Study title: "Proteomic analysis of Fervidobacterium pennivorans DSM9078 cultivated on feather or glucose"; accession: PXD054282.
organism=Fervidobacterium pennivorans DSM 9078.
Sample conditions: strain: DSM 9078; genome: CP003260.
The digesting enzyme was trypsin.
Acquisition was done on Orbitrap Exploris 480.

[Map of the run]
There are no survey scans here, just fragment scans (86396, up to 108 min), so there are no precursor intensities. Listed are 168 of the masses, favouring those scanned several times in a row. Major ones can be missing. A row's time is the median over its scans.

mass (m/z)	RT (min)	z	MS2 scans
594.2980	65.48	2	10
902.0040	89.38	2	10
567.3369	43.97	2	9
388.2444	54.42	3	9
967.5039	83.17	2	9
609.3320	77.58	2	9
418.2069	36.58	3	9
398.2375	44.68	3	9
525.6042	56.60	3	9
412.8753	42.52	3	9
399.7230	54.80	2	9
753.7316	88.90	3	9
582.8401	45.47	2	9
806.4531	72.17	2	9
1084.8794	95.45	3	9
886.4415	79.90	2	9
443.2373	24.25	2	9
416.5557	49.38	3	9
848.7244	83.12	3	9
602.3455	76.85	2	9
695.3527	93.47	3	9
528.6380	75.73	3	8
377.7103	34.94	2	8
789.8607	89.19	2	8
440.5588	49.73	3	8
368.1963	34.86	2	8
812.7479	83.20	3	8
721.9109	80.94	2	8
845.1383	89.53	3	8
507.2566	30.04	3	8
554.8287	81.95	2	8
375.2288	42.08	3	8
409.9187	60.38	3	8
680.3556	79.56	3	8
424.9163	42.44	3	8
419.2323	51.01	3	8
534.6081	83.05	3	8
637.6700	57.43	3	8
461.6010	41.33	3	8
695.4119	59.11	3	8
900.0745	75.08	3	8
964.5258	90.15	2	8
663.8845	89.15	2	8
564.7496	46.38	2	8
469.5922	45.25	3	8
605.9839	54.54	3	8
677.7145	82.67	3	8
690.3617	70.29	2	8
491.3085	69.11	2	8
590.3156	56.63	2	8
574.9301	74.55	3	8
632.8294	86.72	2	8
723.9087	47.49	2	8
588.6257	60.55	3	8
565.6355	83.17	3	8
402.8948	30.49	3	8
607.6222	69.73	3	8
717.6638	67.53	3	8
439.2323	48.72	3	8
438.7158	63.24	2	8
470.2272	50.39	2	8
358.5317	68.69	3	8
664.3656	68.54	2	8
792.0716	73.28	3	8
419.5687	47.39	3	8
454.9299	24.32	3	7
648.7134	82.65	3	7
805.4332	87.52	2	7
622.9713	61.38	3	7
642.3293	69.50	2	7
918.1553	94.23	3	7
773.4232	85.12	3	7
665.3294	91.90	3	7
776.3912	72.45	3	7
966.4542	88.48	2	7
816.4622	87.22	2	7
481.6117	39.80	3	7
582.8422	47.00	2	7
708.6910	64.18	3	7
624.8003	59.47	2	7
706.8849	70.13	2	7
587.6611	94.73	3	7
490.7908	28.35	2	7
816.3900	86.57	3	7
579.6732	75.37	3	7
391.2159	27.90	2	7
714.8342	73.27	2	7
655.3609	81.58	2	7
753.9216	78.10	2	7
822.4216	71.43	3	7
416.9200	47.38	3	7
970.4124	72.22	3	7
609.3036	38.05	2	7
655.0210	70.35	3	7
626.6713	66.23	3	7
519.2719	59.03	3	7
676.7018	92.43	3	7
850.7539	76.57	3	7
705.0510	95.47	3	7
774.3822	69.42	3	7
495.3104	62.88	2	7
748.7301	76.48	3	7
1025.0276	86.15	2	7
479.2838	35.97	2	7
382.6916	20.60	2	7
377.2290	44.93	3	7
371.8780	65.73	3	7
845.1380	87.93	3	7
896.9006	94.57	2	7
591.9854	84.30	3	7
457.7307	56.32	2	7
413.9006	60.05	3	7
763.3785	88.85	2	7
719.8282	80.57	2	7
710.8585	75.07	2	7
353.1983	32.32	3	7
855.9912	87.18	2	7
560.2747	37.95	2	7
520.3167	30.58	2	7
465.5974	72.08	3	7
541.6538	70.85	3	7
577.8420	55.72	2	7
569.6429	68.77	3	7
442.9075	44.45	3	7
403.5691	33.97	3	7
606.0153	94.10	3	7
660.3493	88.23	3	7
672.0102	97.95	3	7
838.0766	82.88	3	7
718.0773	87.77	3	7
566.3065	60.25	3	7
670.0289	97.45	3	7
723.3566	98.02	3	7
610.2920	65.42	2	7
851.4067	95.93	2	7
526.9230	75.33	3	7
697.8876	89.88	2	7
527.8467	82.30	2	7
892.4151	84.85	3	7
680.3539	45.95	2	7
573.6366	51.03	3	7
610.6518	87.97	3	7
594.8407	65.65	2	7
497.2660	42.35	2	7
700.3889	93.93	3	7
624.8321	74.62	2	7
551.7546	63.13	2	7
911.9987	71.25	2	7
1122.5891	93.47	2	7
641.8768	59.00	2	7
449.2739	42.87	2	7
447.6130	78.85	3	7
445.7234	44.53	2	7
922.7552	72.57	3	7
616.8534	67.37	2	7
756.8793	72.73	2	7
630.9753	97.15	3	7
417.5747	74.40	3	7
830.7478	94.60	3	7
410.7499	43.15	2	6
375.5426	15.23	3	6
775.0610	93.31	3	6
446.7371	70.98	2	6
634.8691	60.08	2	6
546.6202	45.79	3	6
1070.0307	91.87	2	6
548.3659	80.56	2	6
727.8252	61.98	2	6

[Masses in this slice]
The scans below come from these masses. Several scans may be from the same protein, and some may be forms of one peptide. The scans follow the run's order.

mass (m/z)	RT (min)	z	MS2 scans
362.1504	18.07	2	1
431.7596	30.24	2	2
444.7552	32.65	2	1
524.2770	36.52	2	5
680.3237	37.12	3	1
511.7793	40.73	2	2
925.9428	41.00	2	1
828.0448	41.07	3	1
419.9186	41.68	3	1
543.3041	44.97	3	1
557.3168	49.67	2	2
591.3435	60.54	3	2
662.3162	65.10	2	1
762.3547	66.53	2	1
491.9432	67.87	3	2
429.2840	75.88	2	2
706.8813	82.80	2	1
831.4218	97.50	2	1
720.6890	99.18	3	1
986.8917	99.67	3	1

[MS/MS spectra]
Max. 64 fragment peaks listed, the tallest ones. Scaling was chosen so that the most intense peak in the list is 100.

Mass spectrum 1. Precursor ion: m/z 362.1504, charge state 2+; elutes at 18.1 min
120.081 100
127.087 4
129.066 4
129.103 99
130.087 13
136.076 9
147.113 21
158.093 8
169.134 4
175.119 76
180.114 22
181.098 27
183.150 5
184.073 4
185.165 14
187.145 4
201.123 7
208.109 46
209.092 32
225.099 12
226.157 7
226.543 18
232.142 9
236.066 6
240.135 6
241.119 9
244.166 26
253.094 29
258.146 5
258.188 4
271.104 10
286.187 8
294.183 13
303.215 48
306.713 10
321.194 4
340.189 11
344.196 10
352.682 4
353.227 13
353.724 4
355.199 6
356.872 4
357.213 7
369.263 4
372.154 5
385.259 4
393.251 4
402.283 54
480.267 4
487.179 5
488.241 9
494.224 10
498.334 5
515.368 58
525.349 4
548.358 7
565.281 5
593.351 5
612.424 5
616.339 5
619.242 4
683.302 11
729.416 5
Assigned peaks: -
Top hit: no reliable match

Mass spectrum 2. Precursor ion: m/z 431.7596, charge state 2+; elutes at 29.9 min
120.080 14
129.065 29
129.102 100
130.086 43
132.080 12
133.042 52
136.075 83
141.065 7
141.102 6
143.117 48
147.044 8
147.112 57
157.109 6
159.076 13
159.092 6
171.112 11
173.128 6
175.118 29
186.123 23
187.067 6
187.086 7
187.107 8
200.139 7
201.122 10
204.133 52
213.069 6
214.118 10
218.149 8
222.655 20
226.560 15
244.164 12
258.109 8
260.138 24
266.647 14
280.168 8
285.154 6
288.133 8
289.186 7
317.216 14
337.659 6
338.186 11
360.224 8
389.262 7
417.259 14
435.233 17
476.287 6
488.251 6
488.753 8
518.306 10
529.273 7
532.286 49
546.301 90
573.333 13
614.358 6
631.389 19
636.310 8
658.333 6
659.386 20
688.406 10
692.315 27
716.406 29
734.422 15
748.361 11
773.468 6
Assigned peaks:
* 120.080 = imm F
* 129.102 = y1-H2O
* 130.086 = y1-NH3
* 147.112 = y1
* 186.123 = y2-H2O
* 187.107 = y2-NH3
* 204.133 = y2
* 317.216 = y3
* 389.262 = a3
* 417.259 = b3
* 518.306 = a4
* 529.273 = b4-NH3
* 546.301 = b4
* 631.389 = a5
* 659.386 = b5
* 688.406 = a6
* 716.406 = b6
Top hit: FLREIGK (high)

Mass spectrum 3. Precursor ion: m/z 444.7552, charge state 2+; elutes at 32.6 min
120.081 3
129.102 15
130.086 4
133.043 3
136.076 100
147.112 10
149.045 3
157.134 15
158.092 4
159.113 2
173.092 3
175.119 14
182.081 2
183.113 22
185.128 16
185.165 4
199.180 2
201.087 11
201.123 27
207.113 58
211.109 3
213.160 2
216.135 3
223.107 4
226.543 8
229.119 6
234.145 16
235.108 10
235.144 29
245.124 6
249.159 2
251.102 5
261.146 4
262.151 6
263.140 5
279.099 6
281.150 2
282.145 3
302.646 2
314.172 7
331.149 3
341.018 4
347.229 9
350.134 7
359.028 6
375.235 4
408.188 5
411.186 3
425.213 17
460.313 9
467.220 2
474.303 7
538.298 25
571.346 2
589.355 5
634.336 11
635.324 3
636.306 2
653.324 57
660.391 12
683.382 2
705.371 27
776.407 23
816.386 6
Assigned peaks:
* 129.102 = y1-H2O
* 130.086 = y1-NH3
* 147.112 = y1
* 201.123 = a2
* 211.109 = b2-H2O
* 216.135 = y2-H2O
* 229.119 = b2
* 234.145 = y2
* 282.145 = b3-H2O
* 347.229 = y3
* 411.186 = b4-H2O
* 460.313 = y4
* 571.346 = y5-H2O
* 589.355 = y5
* 660.391 = y6
Top hit: EVAEIISK (very high)

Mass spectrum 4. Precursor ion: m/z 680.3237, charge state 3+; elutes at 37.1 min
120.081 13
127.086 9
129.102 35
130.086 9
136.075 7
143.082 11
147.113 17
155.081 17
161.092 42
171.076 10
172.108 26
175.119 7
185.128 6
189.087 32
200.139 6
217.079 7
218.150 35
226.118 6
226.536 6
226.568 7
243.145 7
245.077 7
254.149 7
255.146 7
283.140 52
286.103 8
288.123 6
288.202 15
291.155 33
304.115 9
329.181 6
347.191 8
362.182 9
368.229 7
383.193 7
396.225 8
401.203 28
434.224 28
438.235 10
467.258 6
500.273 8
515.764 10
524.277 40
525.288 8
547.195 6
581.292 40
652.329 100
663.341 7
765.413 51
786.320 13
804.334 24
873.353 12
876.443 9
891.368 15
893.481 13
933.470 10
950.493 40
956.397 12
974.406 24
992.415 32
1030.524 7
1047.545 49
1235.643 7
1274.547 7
Assigned peaks:
* 120.081 = imm F
* 127.086 = internal PG-CO
* 129.102 = y1-H2O
* 130.086 = y1-NH3
* 147.113 = y1
* 155.081 = internal PG
* 161.092 = a2
* 171.076 = b2-H2O
* 185.128 = internal IA
* 189.087 = b2
* 200.139 = y2-H2O
* 217.079 = internal ES
* 218.150 = y2
* 243.145 = internal NK
* 245.077 = internal DE
* 283.140 = internal PGQ
* 286.103 = b3-H2O
* 304.115 = b3
* 329.181 = y3-H2O
* 347.191 = y3
* 396.225 = internal PGQI
* 434.224 = y4
* 438.235 = y8-H2O²⁺
* 467.258 = internal PGQIA
* 515.764 = y10-NH3²⁺
* 524.277 = y10²⁺
* 547.195 = b5
* 581.292 = y5
* 652.329 = y6
* 765.413 = y7
* 786.320 = b7-H2O
* 804.334 = b7
* 873.353 = b8-H2O
* 876.443 = y8-NH3
* 891.368 = b8
* 933.470 = y9-NH3
* 950.493 = y9
* 974.406 = b9-H2O
* 992.415 = b9
* 1030.524 = y10-NH3
* 1047.545 = y10
* 1274.547 = b12
Top hit: TSDENKESTPGQIAFSEAK (very high)

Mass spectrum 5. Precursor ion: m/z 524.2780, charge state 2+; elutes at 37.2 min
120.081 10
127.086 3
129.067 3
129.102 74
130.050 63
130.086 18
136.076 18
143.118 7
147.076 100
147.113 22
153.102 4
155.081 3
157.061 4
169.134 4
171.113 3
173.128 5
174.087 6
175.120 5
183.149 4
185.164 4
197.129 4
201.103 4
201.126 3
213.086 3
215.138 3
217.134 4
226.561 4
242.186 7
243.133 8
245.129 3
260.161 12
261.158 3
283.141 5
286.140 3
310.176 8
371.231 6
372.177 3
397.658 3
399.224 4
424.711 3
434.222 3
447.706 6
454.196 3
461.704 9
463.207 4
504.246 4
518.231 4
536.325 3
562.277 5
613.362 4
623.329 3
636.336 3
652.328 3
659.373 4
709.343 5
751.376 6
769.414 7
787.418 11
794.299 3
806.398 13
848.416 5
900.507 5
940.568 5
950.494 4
Compared with scan 4, the neutral mass is about 991.41 Da lighter. Shared peaks include scan 4's y1, y4, y6 and y9. Shifted by that mass: scan 4's b12 to 283.141 (b3 here).
Assigned peaks:
* 120.081 = imm F
* 127.086 = a2
* 129.102 = y1-H2O
* 130.086 = y1-NH3
* 147.113 = y1
* 155.081 = b2
* 201.126 = y2-NH3
* 283.141 = b3
* 434.222 = y4
* 652.328 = y6
* 950.494 = y9
Top hit: PGQIAFSEAK (moderate)

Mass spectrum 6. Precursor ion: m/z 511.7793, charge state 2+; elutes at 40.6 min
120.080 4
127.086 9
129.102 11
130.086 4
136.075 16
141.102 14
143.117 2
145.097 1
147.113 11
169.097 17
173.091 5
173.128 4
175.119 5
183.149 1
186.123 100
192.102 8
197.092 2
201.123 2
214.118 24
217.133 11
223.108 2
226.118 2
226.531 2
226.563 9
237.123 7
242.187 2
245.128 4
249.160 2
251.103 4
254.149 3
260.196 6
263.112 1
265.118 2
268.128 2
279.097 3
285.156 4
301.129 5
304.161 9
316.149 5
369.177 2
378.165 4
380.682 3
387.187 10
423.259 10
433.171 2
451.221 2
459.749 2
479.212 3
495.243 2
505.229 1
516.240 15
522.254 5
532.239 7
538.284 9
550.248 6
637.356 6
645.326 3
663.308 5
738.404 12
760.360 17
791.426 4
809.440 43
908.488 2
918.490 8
Assigned peaks:
* 129.102 = y1-H2O
* 130.086 = y1-NH3
* 136.075 = imm Y
* 145.097 = internal AT-CO
* 147.113 = y1
* 173.091 = internal AT
* 173.128 = internal TV-CO
* 186.123 = a2
* 197.092 = b2-NH3
* 201.123 = internal TV
* 214.118 = b2
* 242.187 = y2-H2O
* 251.103 = internal DY-CO
* 260.196 = y2
* 268.128 = b3-NH3
* 279.097 = internal DY
* 285.156 = b3
* 316.149 = internal TVD
* 369.177 = b4-NH3
* 378.165 = internal VDY
* 387.187 = internal ATVD
* 423.259 = y3
* 479.212 = internal TVDY
* 538.284 = y4
* 637.356 = y5
* 738.404 = y6
* 791.426 = y7-H2O
* 809.440 = y7
Top hit: NVATVDYIK (very high)

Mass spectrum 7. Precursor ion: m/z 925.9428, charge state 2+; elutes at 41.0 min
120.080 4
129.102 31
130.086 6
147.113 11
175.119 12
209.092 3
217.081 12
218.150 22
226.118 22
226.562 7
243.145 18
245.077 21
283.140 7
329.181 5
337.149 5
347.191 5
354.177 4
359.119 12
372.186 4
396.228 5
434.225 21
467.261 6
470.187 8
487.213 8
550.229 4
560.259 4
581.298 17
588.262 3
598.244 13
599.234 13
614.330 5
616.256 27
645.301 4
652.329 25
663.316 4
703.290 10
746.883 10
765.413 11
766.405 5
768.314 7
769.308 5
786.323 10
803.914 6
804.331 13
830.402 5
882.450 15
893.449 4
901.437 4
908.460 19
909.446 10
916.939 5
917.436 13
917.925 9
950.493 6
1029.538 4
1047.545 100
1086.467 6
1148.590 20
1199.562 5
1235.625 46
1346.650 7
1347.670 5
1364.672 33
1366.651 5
Compared with scan 4, this peptide measures about 188.08 Da lighter. Recurring here: that scan's y2, y3, y4, y5, y6, y7, y9 and y10. Shifted by that mass: that scan's b5 to 359.119 (b3 here), b7 to 616.256 (b5 here), b8 to 703.290 (b6 here), b9 to 804.331 (b7 here), b12 to 1086.467 (b10 here).
Assigned peaks:
* 120.080 = imm F
* 129.102 = y1-H2O
* 130.086 = y1-NH3
* 147.113 = y1
* 217.081 = a2
* 218.150 = y2
* 243.145 = internal NK
* 245.077 = b2
* 283.140 = internal PGQ
* 329.181 = y3-H2O
* 347.191 = y3
* 354.177 = internal ENK-H2O
* 359.119 = b3
* 372.186 = internal ENK
* 434.225 = y4
* 467.261 = internal PGQIA
* 470.187 = b4-NH3
* 487.213 = b4
* 581.298 = y5
* 588.262 = a5
* 598.244 = b5-H2O
* 599.234 = b5-NH3
* 614.330 = internal PGQIAF
* 616.256 = b5
* 652.329 = y6
* 703.290 = b6
* 746.883 = y14²⁺
* 765.413 = y7
* 786.323 = b7-H2O
* 803.914 = y15²⁺
* 804.331 = b7
* 916.939 = precursor-H2O²⁺
* 917.436 = precursor-NH3²⁺
* 950.493 = y9
* 1029.538 = y10-H2O
* 1047.545 = y10
* 1086.467 = b10
* 1148.590 = y11
* 1199.562 = b11
* 1235.625 = y12
* 1346.650 = y13-H2O
* 1364.672 = y13
Top hit: DENKESTPGQIAFSEAK (very high)

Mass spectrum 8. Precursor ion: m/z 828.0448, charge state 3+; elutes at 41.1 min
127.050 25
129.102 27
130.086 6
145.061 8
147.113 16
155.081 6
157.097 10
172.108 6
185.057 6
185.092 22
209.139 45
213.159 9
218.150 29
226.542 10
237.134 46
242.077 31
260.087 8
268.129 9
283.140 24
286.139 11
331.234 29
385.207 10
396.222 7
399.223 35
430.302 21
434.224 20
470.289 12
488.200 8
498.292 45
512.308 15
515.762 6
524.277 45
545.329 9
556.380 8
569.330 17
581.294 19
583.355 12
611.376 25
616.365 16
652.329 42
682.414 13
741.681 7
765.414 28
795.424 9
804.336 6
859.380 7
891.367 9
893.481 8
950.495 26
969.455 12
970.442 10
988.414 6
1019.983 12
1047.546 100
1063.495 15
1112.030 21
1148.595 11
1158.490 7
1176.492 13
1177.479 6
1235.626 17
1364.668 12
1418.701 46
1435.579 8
Compared with scan 4, this peptide measures about 443.16 Da heavier. Recurring here: scan 4's y2, y4, y5, y6, y7, y9, y10 and y10²⁺. Moved by the same mass: that scan's b9 to 1435.579 (b14 here).
Assigned peaks:
* 127.050 = b2-H2O
* 129.102 = y1-H2O
* 130.086 = y1-NH3
* 145.061 = b2
* 147.113 = y1
* 155.081 = internal PG
* 157.097 = internal PS-CO
* 185.092 = internal PS
* 218.150 = y2
* 242.077 = b3-H2O
* 260.087 = b3
* 268.129 = internal PST-H2O
* 283.140 = internal PGQ
* 286.139 = internal PST
* 396.222 = internal PGQI
* 434.224 = y4
* 488.200 = internal PSTSD
* 515.762 = y10-NH3²⁺
* 524.277 = y10²⁺
* 581.294 = y5
* 652.329 = y6
* 741.681 = y21³⁺
* 765.414 = y7
* 950.495 = y9
* 969.455 = y18²⁺
* 1019.983 = y19²⁺
* 1047.546 = y10
* 1063.495 = y20²⁺
* 1112.030 = y21²⁺
* 1148.595 = y11
* 1235.626 = y12
* 1364.668 = y13
* 1435.579 = b14
Top hit: GSDPSTSDENKESTPGQIAFSEAK (very high)

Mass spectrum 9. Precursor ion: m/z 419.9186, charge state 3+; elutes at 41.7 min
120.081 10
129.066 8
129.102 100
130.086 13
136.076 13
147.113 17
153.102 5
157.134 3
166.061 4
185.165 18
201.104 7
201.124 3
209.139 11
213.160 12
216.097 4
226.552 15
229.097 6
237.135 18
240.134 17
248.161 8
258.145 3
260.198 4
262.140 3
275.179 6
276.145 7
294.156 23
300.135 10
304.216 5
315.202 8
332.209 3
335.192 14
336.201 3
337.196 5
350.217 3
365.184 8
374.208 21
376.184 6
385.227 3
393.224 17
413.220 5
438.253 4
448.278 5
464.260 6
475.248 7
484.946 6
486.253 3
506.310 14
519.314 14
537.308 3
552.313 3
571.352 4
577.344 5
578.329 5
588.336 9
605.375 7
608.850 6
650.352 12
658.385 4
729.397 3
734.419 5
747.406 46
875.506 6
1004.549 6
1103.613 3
Assigned peaks:
* 129.102 = y1-H2O
* 130.086 = y1-NH3
* 147.113 = y1
* 262.140 = y2
* 376.184 = y3
* 475.248 = y4
* 571.352 = b5
* 588.336 = y5
Top hit: LKTDIVLVNDK (high)

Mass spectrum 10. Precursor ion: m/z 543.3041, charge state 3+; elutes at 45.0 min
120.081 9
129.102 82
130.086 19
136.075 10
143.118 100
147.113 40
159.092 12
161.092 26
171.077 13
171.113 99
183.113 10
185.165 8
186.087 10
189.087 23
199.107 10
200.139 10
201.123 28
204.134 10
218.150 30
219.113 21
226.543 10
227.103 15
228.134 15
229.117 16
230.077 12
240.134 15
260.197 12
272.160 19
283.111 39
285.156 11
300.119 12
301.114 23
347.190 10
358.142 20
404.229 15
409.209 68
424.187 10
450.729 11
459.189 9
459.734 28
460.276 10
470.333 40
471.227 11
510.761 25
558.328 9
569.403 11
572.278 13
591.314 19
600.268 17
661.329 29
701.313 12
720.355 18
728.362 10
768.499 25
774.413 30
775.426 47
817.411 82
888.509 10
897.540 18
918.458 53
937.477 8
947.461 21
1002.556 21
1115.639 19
Assigned peaks:
* 129.102 = y1-H2O
* 130.086 = y1-NH3
* 147.113 = y1
* 201.123 = a2
* 204.134 = y2
* 229.117 = b2
* 558.328 = y11²⁺
* 775.426 = y8
* 888.509 = y9
* 1002.556 = y10
* 1115.639 = y11
Top hit: IDNAVINIGGKETVGK (high)

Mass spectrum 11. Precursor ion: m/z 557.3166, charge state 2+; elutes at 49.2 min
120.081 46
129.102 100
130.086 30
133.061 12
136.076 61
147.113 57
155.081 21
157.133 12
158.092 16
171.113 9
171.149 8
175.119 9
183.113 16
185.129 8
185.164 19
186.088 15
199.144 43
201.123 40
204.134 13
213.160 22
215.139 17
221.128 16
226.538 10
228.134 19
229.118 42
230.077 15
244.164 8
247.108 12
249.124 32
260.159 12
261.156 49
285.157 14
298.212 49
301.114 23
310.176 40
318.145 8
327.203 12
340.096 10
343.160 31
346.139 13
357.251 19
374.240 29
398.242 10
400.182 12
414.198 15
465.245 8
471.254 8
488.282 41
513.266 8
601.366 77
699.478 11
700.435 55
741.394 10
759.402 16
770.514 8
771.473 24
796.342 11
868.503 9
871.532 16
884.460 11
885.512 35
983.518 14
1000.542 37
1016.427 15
Compared with scan 10, this peptide measures about 514.27 Da lighter. Shared peaks include scan 10's b2, y1 and y2. Shifted by that mass: scan 10's y8 to 261.156 (y3 here), y9 to 374.240 (y4 here), y10 to 488.282 (y5 here), y11 to 601.366 (y6 here).
Assigned peaks:
* 129.102 = y1-H2O
* 130.086 = y1-NH3
* 147.113 = y1
* 158.092 = internal NA-CO
* 171.113 = internal AV
* 185.164 = internal VI-CO
* 186.088 = internal NA
* 201.123 = a2
* 204.134 = y2
* 213.160 = internal VI
* 228.134 = internal IN
* 229.118 = b2
* 230.077 = internal DN
* 261.156 = y3
* 285.157 = internal NAV
* 301.114 = internal DNA
* 327.203 = internal VIN
* 343.160 = b3
* 374.240 = y4
* 398.242 = internal NAVI
* 400.182 = internal DNAV
* 414.198 = b4
* 471.254 = y5-NH3
* 488.282 = y5
* 513.266 = b5
* 601.366 = y6
* 700.435 = y7
* 771.473 = y8
* 885.512 = y9
* 983.518 = y10-NH3
* 1000.542 = y10
Top hit: IDNAVINIGGK (very high)

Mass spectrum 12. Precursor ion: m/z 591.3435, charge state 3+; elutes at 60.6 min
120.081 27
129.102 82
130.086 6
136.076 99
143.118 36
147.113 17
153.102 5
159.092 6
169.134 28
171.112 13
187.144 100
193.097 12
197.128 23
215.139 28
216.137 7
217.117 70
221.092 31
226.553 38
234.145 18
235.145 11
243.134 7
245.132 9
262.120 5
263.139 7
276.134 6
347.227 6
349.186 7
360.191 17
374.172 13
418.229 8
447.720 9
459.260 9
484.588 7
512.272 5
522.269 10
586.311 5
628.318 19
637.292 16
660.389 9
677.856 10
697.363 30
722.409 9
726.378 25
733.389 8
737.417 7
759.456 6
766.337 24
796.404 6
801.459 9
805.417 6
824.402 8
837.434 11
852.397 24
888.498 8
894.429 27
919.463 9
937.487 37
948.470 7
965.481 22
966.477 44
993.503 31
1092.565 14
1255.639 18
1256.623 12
Relative to scan 3, the neutral mass is about 883.51 Da heavier. Recurring here: scan 3's y1, y2, y3 and y6.
Assigned peaks:
* 129.102 = y1-H2O
* 130.086 = y1-NH3
* 143.118 = a2
* 147.113 = y1
* 153.102 = b2-H2O
* 171.112 = b2
* 216.137 = y2-H2O
* 217.117 = y2-NH3
* 234.145 = y2
* 263.139 = b5-NH3²⁺
* 347.227 = y3
* 660.389 = y6
* 737.417 = y13²⁺
* 759.456 = y7
* 801.459 = y14²⁺
* 888.498 = y8
Top hit: AVKNETLKEVAEIISK (very high)

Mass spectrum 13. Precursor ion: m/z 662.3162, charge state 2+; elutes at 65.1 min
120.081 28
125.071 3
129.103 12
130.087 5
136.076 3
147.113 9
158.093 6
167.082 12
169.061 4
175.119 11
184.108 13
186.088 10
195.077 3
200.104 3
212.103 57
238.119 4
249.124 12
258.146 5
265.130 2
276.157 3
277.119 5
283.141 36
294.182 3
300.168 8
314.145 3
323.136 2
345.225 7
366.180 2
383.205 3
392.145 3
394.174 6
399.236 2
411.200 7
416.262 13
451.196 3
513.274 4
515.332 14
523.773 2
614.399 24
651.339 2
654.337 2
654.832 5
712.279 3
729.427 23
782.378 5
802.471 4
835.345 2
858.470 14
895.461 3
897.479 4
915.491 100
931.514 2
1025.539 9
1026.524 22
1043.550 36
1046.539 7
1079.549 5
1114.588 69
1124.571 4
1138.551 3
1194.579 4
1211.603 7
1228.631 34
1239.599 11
Assigned peaks:
* 120.081 = imm F
* 129.103 = y1-H2O
* 130.087 = y1-NH3
* 147.113 = y1
* 158.093 = a2
* 169.061 = b2-NH3
* 186.088 = b2
* 294.182 = y2
* 651.339 = y5
* 782.378 = y6
* 895.461 = y7
* 1138.551 = y9
Top hit: GQNEIMLEDFK (moderate)

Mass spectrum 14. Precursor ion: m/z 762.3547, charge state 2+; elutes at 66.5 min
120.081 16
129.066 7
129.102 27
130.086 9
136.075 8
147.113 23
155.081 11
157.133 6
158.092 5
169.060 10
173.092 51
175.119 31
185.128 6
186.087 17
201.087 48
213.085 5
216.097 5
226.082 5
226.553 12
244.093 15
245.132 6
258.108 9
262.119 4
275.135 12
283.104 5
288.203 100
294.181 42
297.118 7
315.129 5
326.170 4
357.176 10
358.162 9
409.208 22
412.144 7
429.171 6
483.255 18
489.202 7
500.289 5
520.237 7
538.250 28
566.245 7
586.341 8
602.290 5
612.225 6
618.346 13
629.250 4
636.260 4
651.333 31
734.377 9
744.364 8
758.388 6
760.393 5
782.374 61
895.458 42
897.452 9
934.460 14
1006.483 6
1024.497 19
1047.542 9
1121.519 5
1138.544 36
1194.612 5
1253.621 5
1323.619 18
Assigned peaks:
* 120.081 = imm F
* 129.102 = y1-H2O
* 130.086 = y1-NH3
* 147.113 = y1
* 158.092 = internal GQ-CO
* 173.092 = a2
* 186.087 = internal GQ
* 201.087 = b2
* 216.097 = internal NE-CO
* 226.082 = internal NE-H2O
* 244.093 = internal NE
* 245.132 = internal IM
* 258.108 = b3
* 294.181 = y2
* 297.118 = internal EGQ-H2O
* 315.129 = internal EGQ
* 357.176 = internal NEI
* 358.162 = internal LED
* 409.208 = y3
* 429.171 = internal EGQN
* 489.202 = internal MLED
* 520.237 = y4-H2O
* 538.250 = y4
* 612.225 = b6-NH3
* 629.250 = b6
* 651.333 = y5
* 782.374 = y6
* 895.458 = y7
* 1006.483 = y8-H2O
* 1024.497 = y8
* 1121.519 = y9-NH3
* 1138.544 = y9
* 1323.619 = y11
Top hit: AEGQNEIMLEDFK (very high)

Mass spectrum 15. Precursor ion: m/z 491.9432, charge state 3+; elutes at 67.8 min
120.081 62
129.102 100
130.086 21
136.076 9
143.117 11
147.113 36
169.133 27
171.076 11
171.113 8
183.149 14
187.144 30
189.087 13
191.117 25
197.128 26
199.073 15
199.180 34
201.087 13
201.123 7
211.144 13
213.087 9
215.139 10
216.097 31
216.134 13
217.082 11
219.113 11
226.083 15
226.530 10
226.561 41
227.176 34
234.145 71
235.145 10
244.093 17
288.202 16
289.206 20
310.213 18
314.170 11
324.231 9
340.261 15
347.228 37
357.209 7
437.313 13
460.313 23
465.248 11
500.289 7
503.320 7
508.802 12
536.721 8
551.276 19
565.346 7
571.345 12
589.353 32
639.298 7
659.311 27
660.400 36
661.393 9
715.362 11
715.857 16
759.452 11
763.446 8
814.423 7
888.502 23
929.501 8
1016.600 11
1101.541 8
Relative to scan 12, the neutral mass is about 298.20 Da lighter. Recurring here: that scan's y1, y2, y3 and y8.
Assigned peaks:
* 129.102 = y1-H2O
* 130.086 = y1-NH3
* 147.113 = y1
* 216.097 = a2
* 216.134 = y2-H2O
* 226.083 = b2-H2O
* 234.145 = y2
* 244.093 = b2
* 314.170 = internal AEI
* 347.228 = y3
* 460.313 = y4
* 500.289 = y9-NH3²⁺
* 508.802 = y9²⁺
* 565.346 = y10²⁺
* 571.345 = y5-H2O
* 589.353 = y5
* 715.362 = b6
* 814.423 = b7
* 888.502 = y8
* 1016.600 = y9
Top hit: NETLKEVAEIISK (very high)

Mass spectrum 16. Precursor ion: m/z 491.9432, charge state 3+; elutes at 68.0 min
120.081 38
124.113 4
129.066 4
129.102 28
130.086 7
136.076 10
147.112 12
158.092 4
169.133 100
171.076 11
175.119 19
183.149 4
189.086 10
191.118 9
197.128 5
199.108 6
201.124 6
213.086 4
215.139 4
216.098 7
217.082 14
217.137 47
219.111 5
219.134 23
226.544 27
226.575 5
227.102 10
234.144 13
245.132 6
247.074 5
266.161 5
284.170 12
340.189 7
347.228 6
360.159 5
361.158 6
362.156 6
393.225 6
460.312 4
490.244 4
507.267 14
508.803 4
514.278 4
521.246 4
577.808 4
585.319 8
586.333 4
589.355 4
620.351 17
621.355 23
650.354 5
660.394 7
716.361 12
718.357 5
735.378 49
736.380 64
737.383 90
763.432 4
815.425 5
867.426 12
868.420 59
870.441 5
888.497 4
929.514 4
Same precursor as scan 15 and at about the same time. Shared peaks include that scan's y1, y2, y3, y4, y5, y8 and y9²⁺.
Assigned peaks:
* 129.102 = y1-H2O
* 130.086 = y1-NH3
* 147.112 = y1
* 216.098 = a2
* 234.144 = y2
* 347.228 = y3
* 460.312 = y4
* 508.803 = y9²⁺
* 589.355 = y5
* 660.394 = y6
* 888.497 = y8
Top hit: NETLKEVAEIISK (high)

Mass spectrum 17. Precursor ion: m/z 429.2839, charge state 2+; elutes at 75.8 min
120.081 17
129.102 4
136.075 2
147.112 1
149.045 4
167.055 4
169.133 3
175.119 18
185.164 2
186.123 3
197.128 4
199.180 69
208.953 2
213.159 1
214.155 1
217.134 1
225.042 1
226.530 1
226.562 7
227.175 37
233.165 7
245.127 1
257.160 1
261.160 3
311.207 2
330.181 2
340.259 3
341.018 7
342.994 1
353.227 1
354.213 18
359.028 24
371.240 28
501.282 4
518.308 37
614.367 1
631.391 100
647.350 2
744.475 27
Assigned peaks:
* 120.081 = imm F
* 169.133 = internal PV-CO
* 175.119 = y1
* 197.128 = internal PV
* 199.180 = a2
* 217.134 = internal FP-CO
* 227.175 = b2
* 233.165 = internal LF-CO
* 245.127 = internal FP
* 257.160 = y2-NH3
* 261.160 = internal LF
* 340.259 = b3
* 353.227 = y3-H2O
* 354.213 = y3-NH3
* 371.240 = y3
* 501.282 = y4-NH3
* 518.308 = y4
* 614.367 = y5-NH3
* 631.391 = y5
* 744.475 = y6
Top hit: ILLFPVR (high)

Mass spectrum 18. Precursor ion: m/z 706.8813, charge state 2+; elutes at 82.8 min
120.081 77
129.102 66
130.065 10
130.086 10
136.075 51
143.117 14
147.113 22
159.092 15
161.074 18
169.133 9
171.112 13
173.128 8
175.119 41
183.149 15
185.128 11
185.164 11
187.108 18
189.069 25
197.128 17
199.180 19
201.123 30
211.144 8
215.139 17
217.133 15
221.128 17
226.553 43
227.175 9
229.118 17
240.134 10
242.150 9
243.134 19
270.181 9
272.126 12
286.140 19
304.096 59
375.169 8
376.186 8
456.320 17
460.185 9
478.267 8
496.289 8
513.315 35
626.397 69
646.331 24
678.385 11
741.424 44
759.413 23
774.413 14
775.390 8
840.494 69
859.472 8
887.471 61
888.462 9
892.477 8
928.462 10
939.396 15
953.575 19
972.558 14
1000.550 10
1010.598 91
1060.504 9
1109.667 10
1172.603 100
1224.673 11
Assigned peaks:
* 161.074 = a2
* 175.119 = y1
* 189.069 = b2
* 270.181 = internal VGI
* 304.096 = b3
* 460.185 = b5
* 496.289 = y4-NH3
* 513.315 = y4
* 626.397 = y5
* 741.424 = y6
* 840.494 = y7
* 953.575 = y8
* 1010.598 = y9
* 1109.667 = y10
Top hit: GMDVGIVDLPIQR (very high)

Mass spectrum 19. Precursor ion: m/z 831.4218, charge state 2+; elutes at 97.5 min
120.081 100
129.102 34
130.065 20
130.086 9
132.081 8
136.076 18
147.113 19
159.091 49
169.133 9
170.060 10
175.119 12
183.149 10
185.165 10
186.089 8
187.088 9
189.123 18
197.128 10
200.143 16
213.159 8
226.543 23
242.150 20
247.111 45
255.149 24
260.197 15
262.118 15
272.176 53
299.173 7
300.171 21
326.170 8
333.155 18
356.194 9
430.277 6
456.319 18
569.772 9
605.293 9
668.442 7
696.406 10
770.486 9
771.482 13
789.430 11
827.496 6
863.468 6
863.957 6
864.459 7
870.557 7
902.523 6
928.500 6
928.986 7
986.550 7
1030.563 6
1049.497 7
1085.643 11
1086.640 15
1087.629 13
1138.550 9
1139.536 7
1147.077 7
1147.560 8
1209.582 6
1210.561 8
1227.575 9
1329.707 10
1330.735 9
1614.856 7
Assigned peaks:
* 120.081 = imm F
* 189.123 = y2
* 242.150 = b2
* 356.194 = b3
* 696.406 = b6
* 1138.550 = b10-H2O
* 1139.536 = b10-NH3
* 1209.582 = b11-H2O
* 1210.561 = b11-NH3
* 1227.575 = b11
Top hit: IQNLNIDDETAFVIG (moderate)

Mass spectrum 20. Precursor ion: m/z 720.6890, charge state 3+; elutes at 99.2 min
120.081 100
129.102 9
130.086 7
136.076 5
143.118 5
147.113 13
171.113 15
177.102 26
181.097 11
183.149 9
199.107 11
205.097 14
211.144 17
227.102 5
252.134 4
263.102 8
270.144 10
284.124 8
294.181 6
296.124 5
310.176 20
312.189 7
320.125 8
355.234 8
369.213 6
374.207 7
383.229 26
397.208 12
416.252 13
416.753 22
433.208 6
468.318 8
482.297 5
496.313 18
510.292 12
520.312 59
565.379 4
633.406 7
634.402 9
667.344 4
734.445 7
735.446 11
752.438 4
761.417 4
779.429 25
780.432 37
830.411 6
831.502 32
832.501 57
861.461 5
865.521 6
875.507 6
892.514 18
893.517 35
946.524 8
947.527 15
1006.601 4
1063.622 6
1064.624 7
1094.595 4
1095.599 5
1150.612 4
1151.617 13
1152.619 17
Assigned peaks: -
Top hit: unidentified

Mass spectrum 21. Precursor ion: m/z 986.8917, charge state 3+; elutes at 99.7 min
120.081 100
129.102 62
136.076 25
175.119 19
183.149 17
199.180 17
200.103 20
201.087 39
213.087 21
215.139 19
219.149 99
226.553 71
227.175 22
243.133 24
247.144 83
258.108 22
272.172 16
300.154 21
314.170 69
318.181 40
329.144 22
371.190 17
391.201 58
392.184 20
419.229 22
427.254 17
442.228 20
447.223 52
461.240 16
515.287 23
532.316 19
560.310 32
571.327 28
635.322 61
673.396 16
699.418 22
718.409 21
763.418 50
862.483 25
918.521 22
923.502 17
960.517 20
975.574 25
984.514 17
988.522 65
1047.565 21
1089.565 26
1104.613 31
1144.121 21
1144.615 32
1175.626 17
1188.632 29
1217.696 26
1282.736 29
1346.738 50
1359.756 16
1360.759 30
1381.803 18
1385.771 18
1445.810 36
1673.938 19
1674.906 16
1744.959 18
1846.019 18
Assigned peaks:
* 120.081 = imm F
* 175.119 = y1
* 272.172 = y2
* 960.517 = y8
* 1089.565 = y9
* 1188.632 = y10
Top hit: LKTDIVLVNDKIFSAIVETMTEIIPR (low)

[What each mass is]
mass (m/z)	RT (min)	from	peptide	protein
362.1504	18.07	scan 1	not assigned	-
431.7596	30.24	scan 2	FLREIGK	CRISPR-associated protein, Cmr4 family (H9UDK9)
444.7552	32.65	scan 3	EVAEIISK	CRISPR-associated protein, Cmr4 family (H9UDK9)
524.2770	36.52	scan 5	PGQIAFSEAK (uncertain)	CRISPR-associated protein, Cmr4 family (H9UDK9), if the peptide is right
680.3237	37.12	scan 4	TSDENKESTPGQIAFSEAK	CRISPR-associated protein, Cmr4 family (H9UDK9)
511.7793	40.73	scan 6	NVATVDYIK	CRISPR-associated protein, Cmr4 family (H9UDK9)
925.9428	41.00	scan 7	DENKESTPGQIAFSEAK	CRISPR-associated protein, Cmr4 family (H9UDK9)
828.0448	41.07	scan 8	GSDPSTSDENKESTPGQIAFSEAK	CRISPR-associated protein, Cmr4 family (H9UDK9)
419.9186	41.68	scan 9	LKTDIVLVNDK	CRISPR-associated protein, Cmr4 family (H9UDK9)
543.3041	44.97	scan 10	IDNAVINIGGKETVGK	CRISPR-associated protein, Cmr4 family (H9UDK9)
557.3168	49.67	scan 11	IDNAVINIGGK	CRISPR-associated protein, Cmr4 family (H9UDK9)
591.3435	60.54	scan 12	AVKNETLKEVAEIISK	CRISPR-associated protein, Cmr4 family (H9UDK9)
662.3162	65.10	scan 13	GQNEIMLEDFK (uncertain)	CRISPR-associated protein, Cmr4 family (H9UDK9), if the peptide is right
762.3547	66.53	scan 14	AEGQNEIMLEDFK	CRISPR-associated protein, Cmr4 family (H9UDK9)
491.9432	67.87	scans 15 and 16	NETLKEVAEIISK	CRISPR-associated protein, Cmr4 family (H9UDK9)
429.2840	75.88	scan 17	ILLFPVR	CRISPR-associated protein, Cmr4 family (H9UDK9)
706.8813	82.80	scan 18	GMDVGIVDLPIQR	CRISPR-associated protein, Cmr4 family (H9UDK9)
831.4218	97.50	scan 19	IQNLNIDDETAFVIG (uncertain)	CRISPR-associated protein, Cmr4 family (H9UDK9), if the peptide is right
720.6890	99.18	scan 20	not assigned	-
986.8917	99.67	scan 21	LKTDIVLVNDKIFSAIVETMTEIIPR (uncertain)	CRISPR-associated protein, Cmr4 family (H9UDK9), if the peptide is right

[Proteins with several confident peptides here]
- Scans 2, 3, 4, 6, 7, 8, 9, 10, 11, 12, 14, 15, 16, 17 and 18: 14 peptides of CRISPR-associated protein, Cmr4 family (Ferpe_1534, H9UDK9). These scans cover residues 24-36, 68-98, 116-122, 144-156, 159-183, 186-196 and 268-283 of its 294 residues. Scans 5, 13, 19 and 21 may belong here too.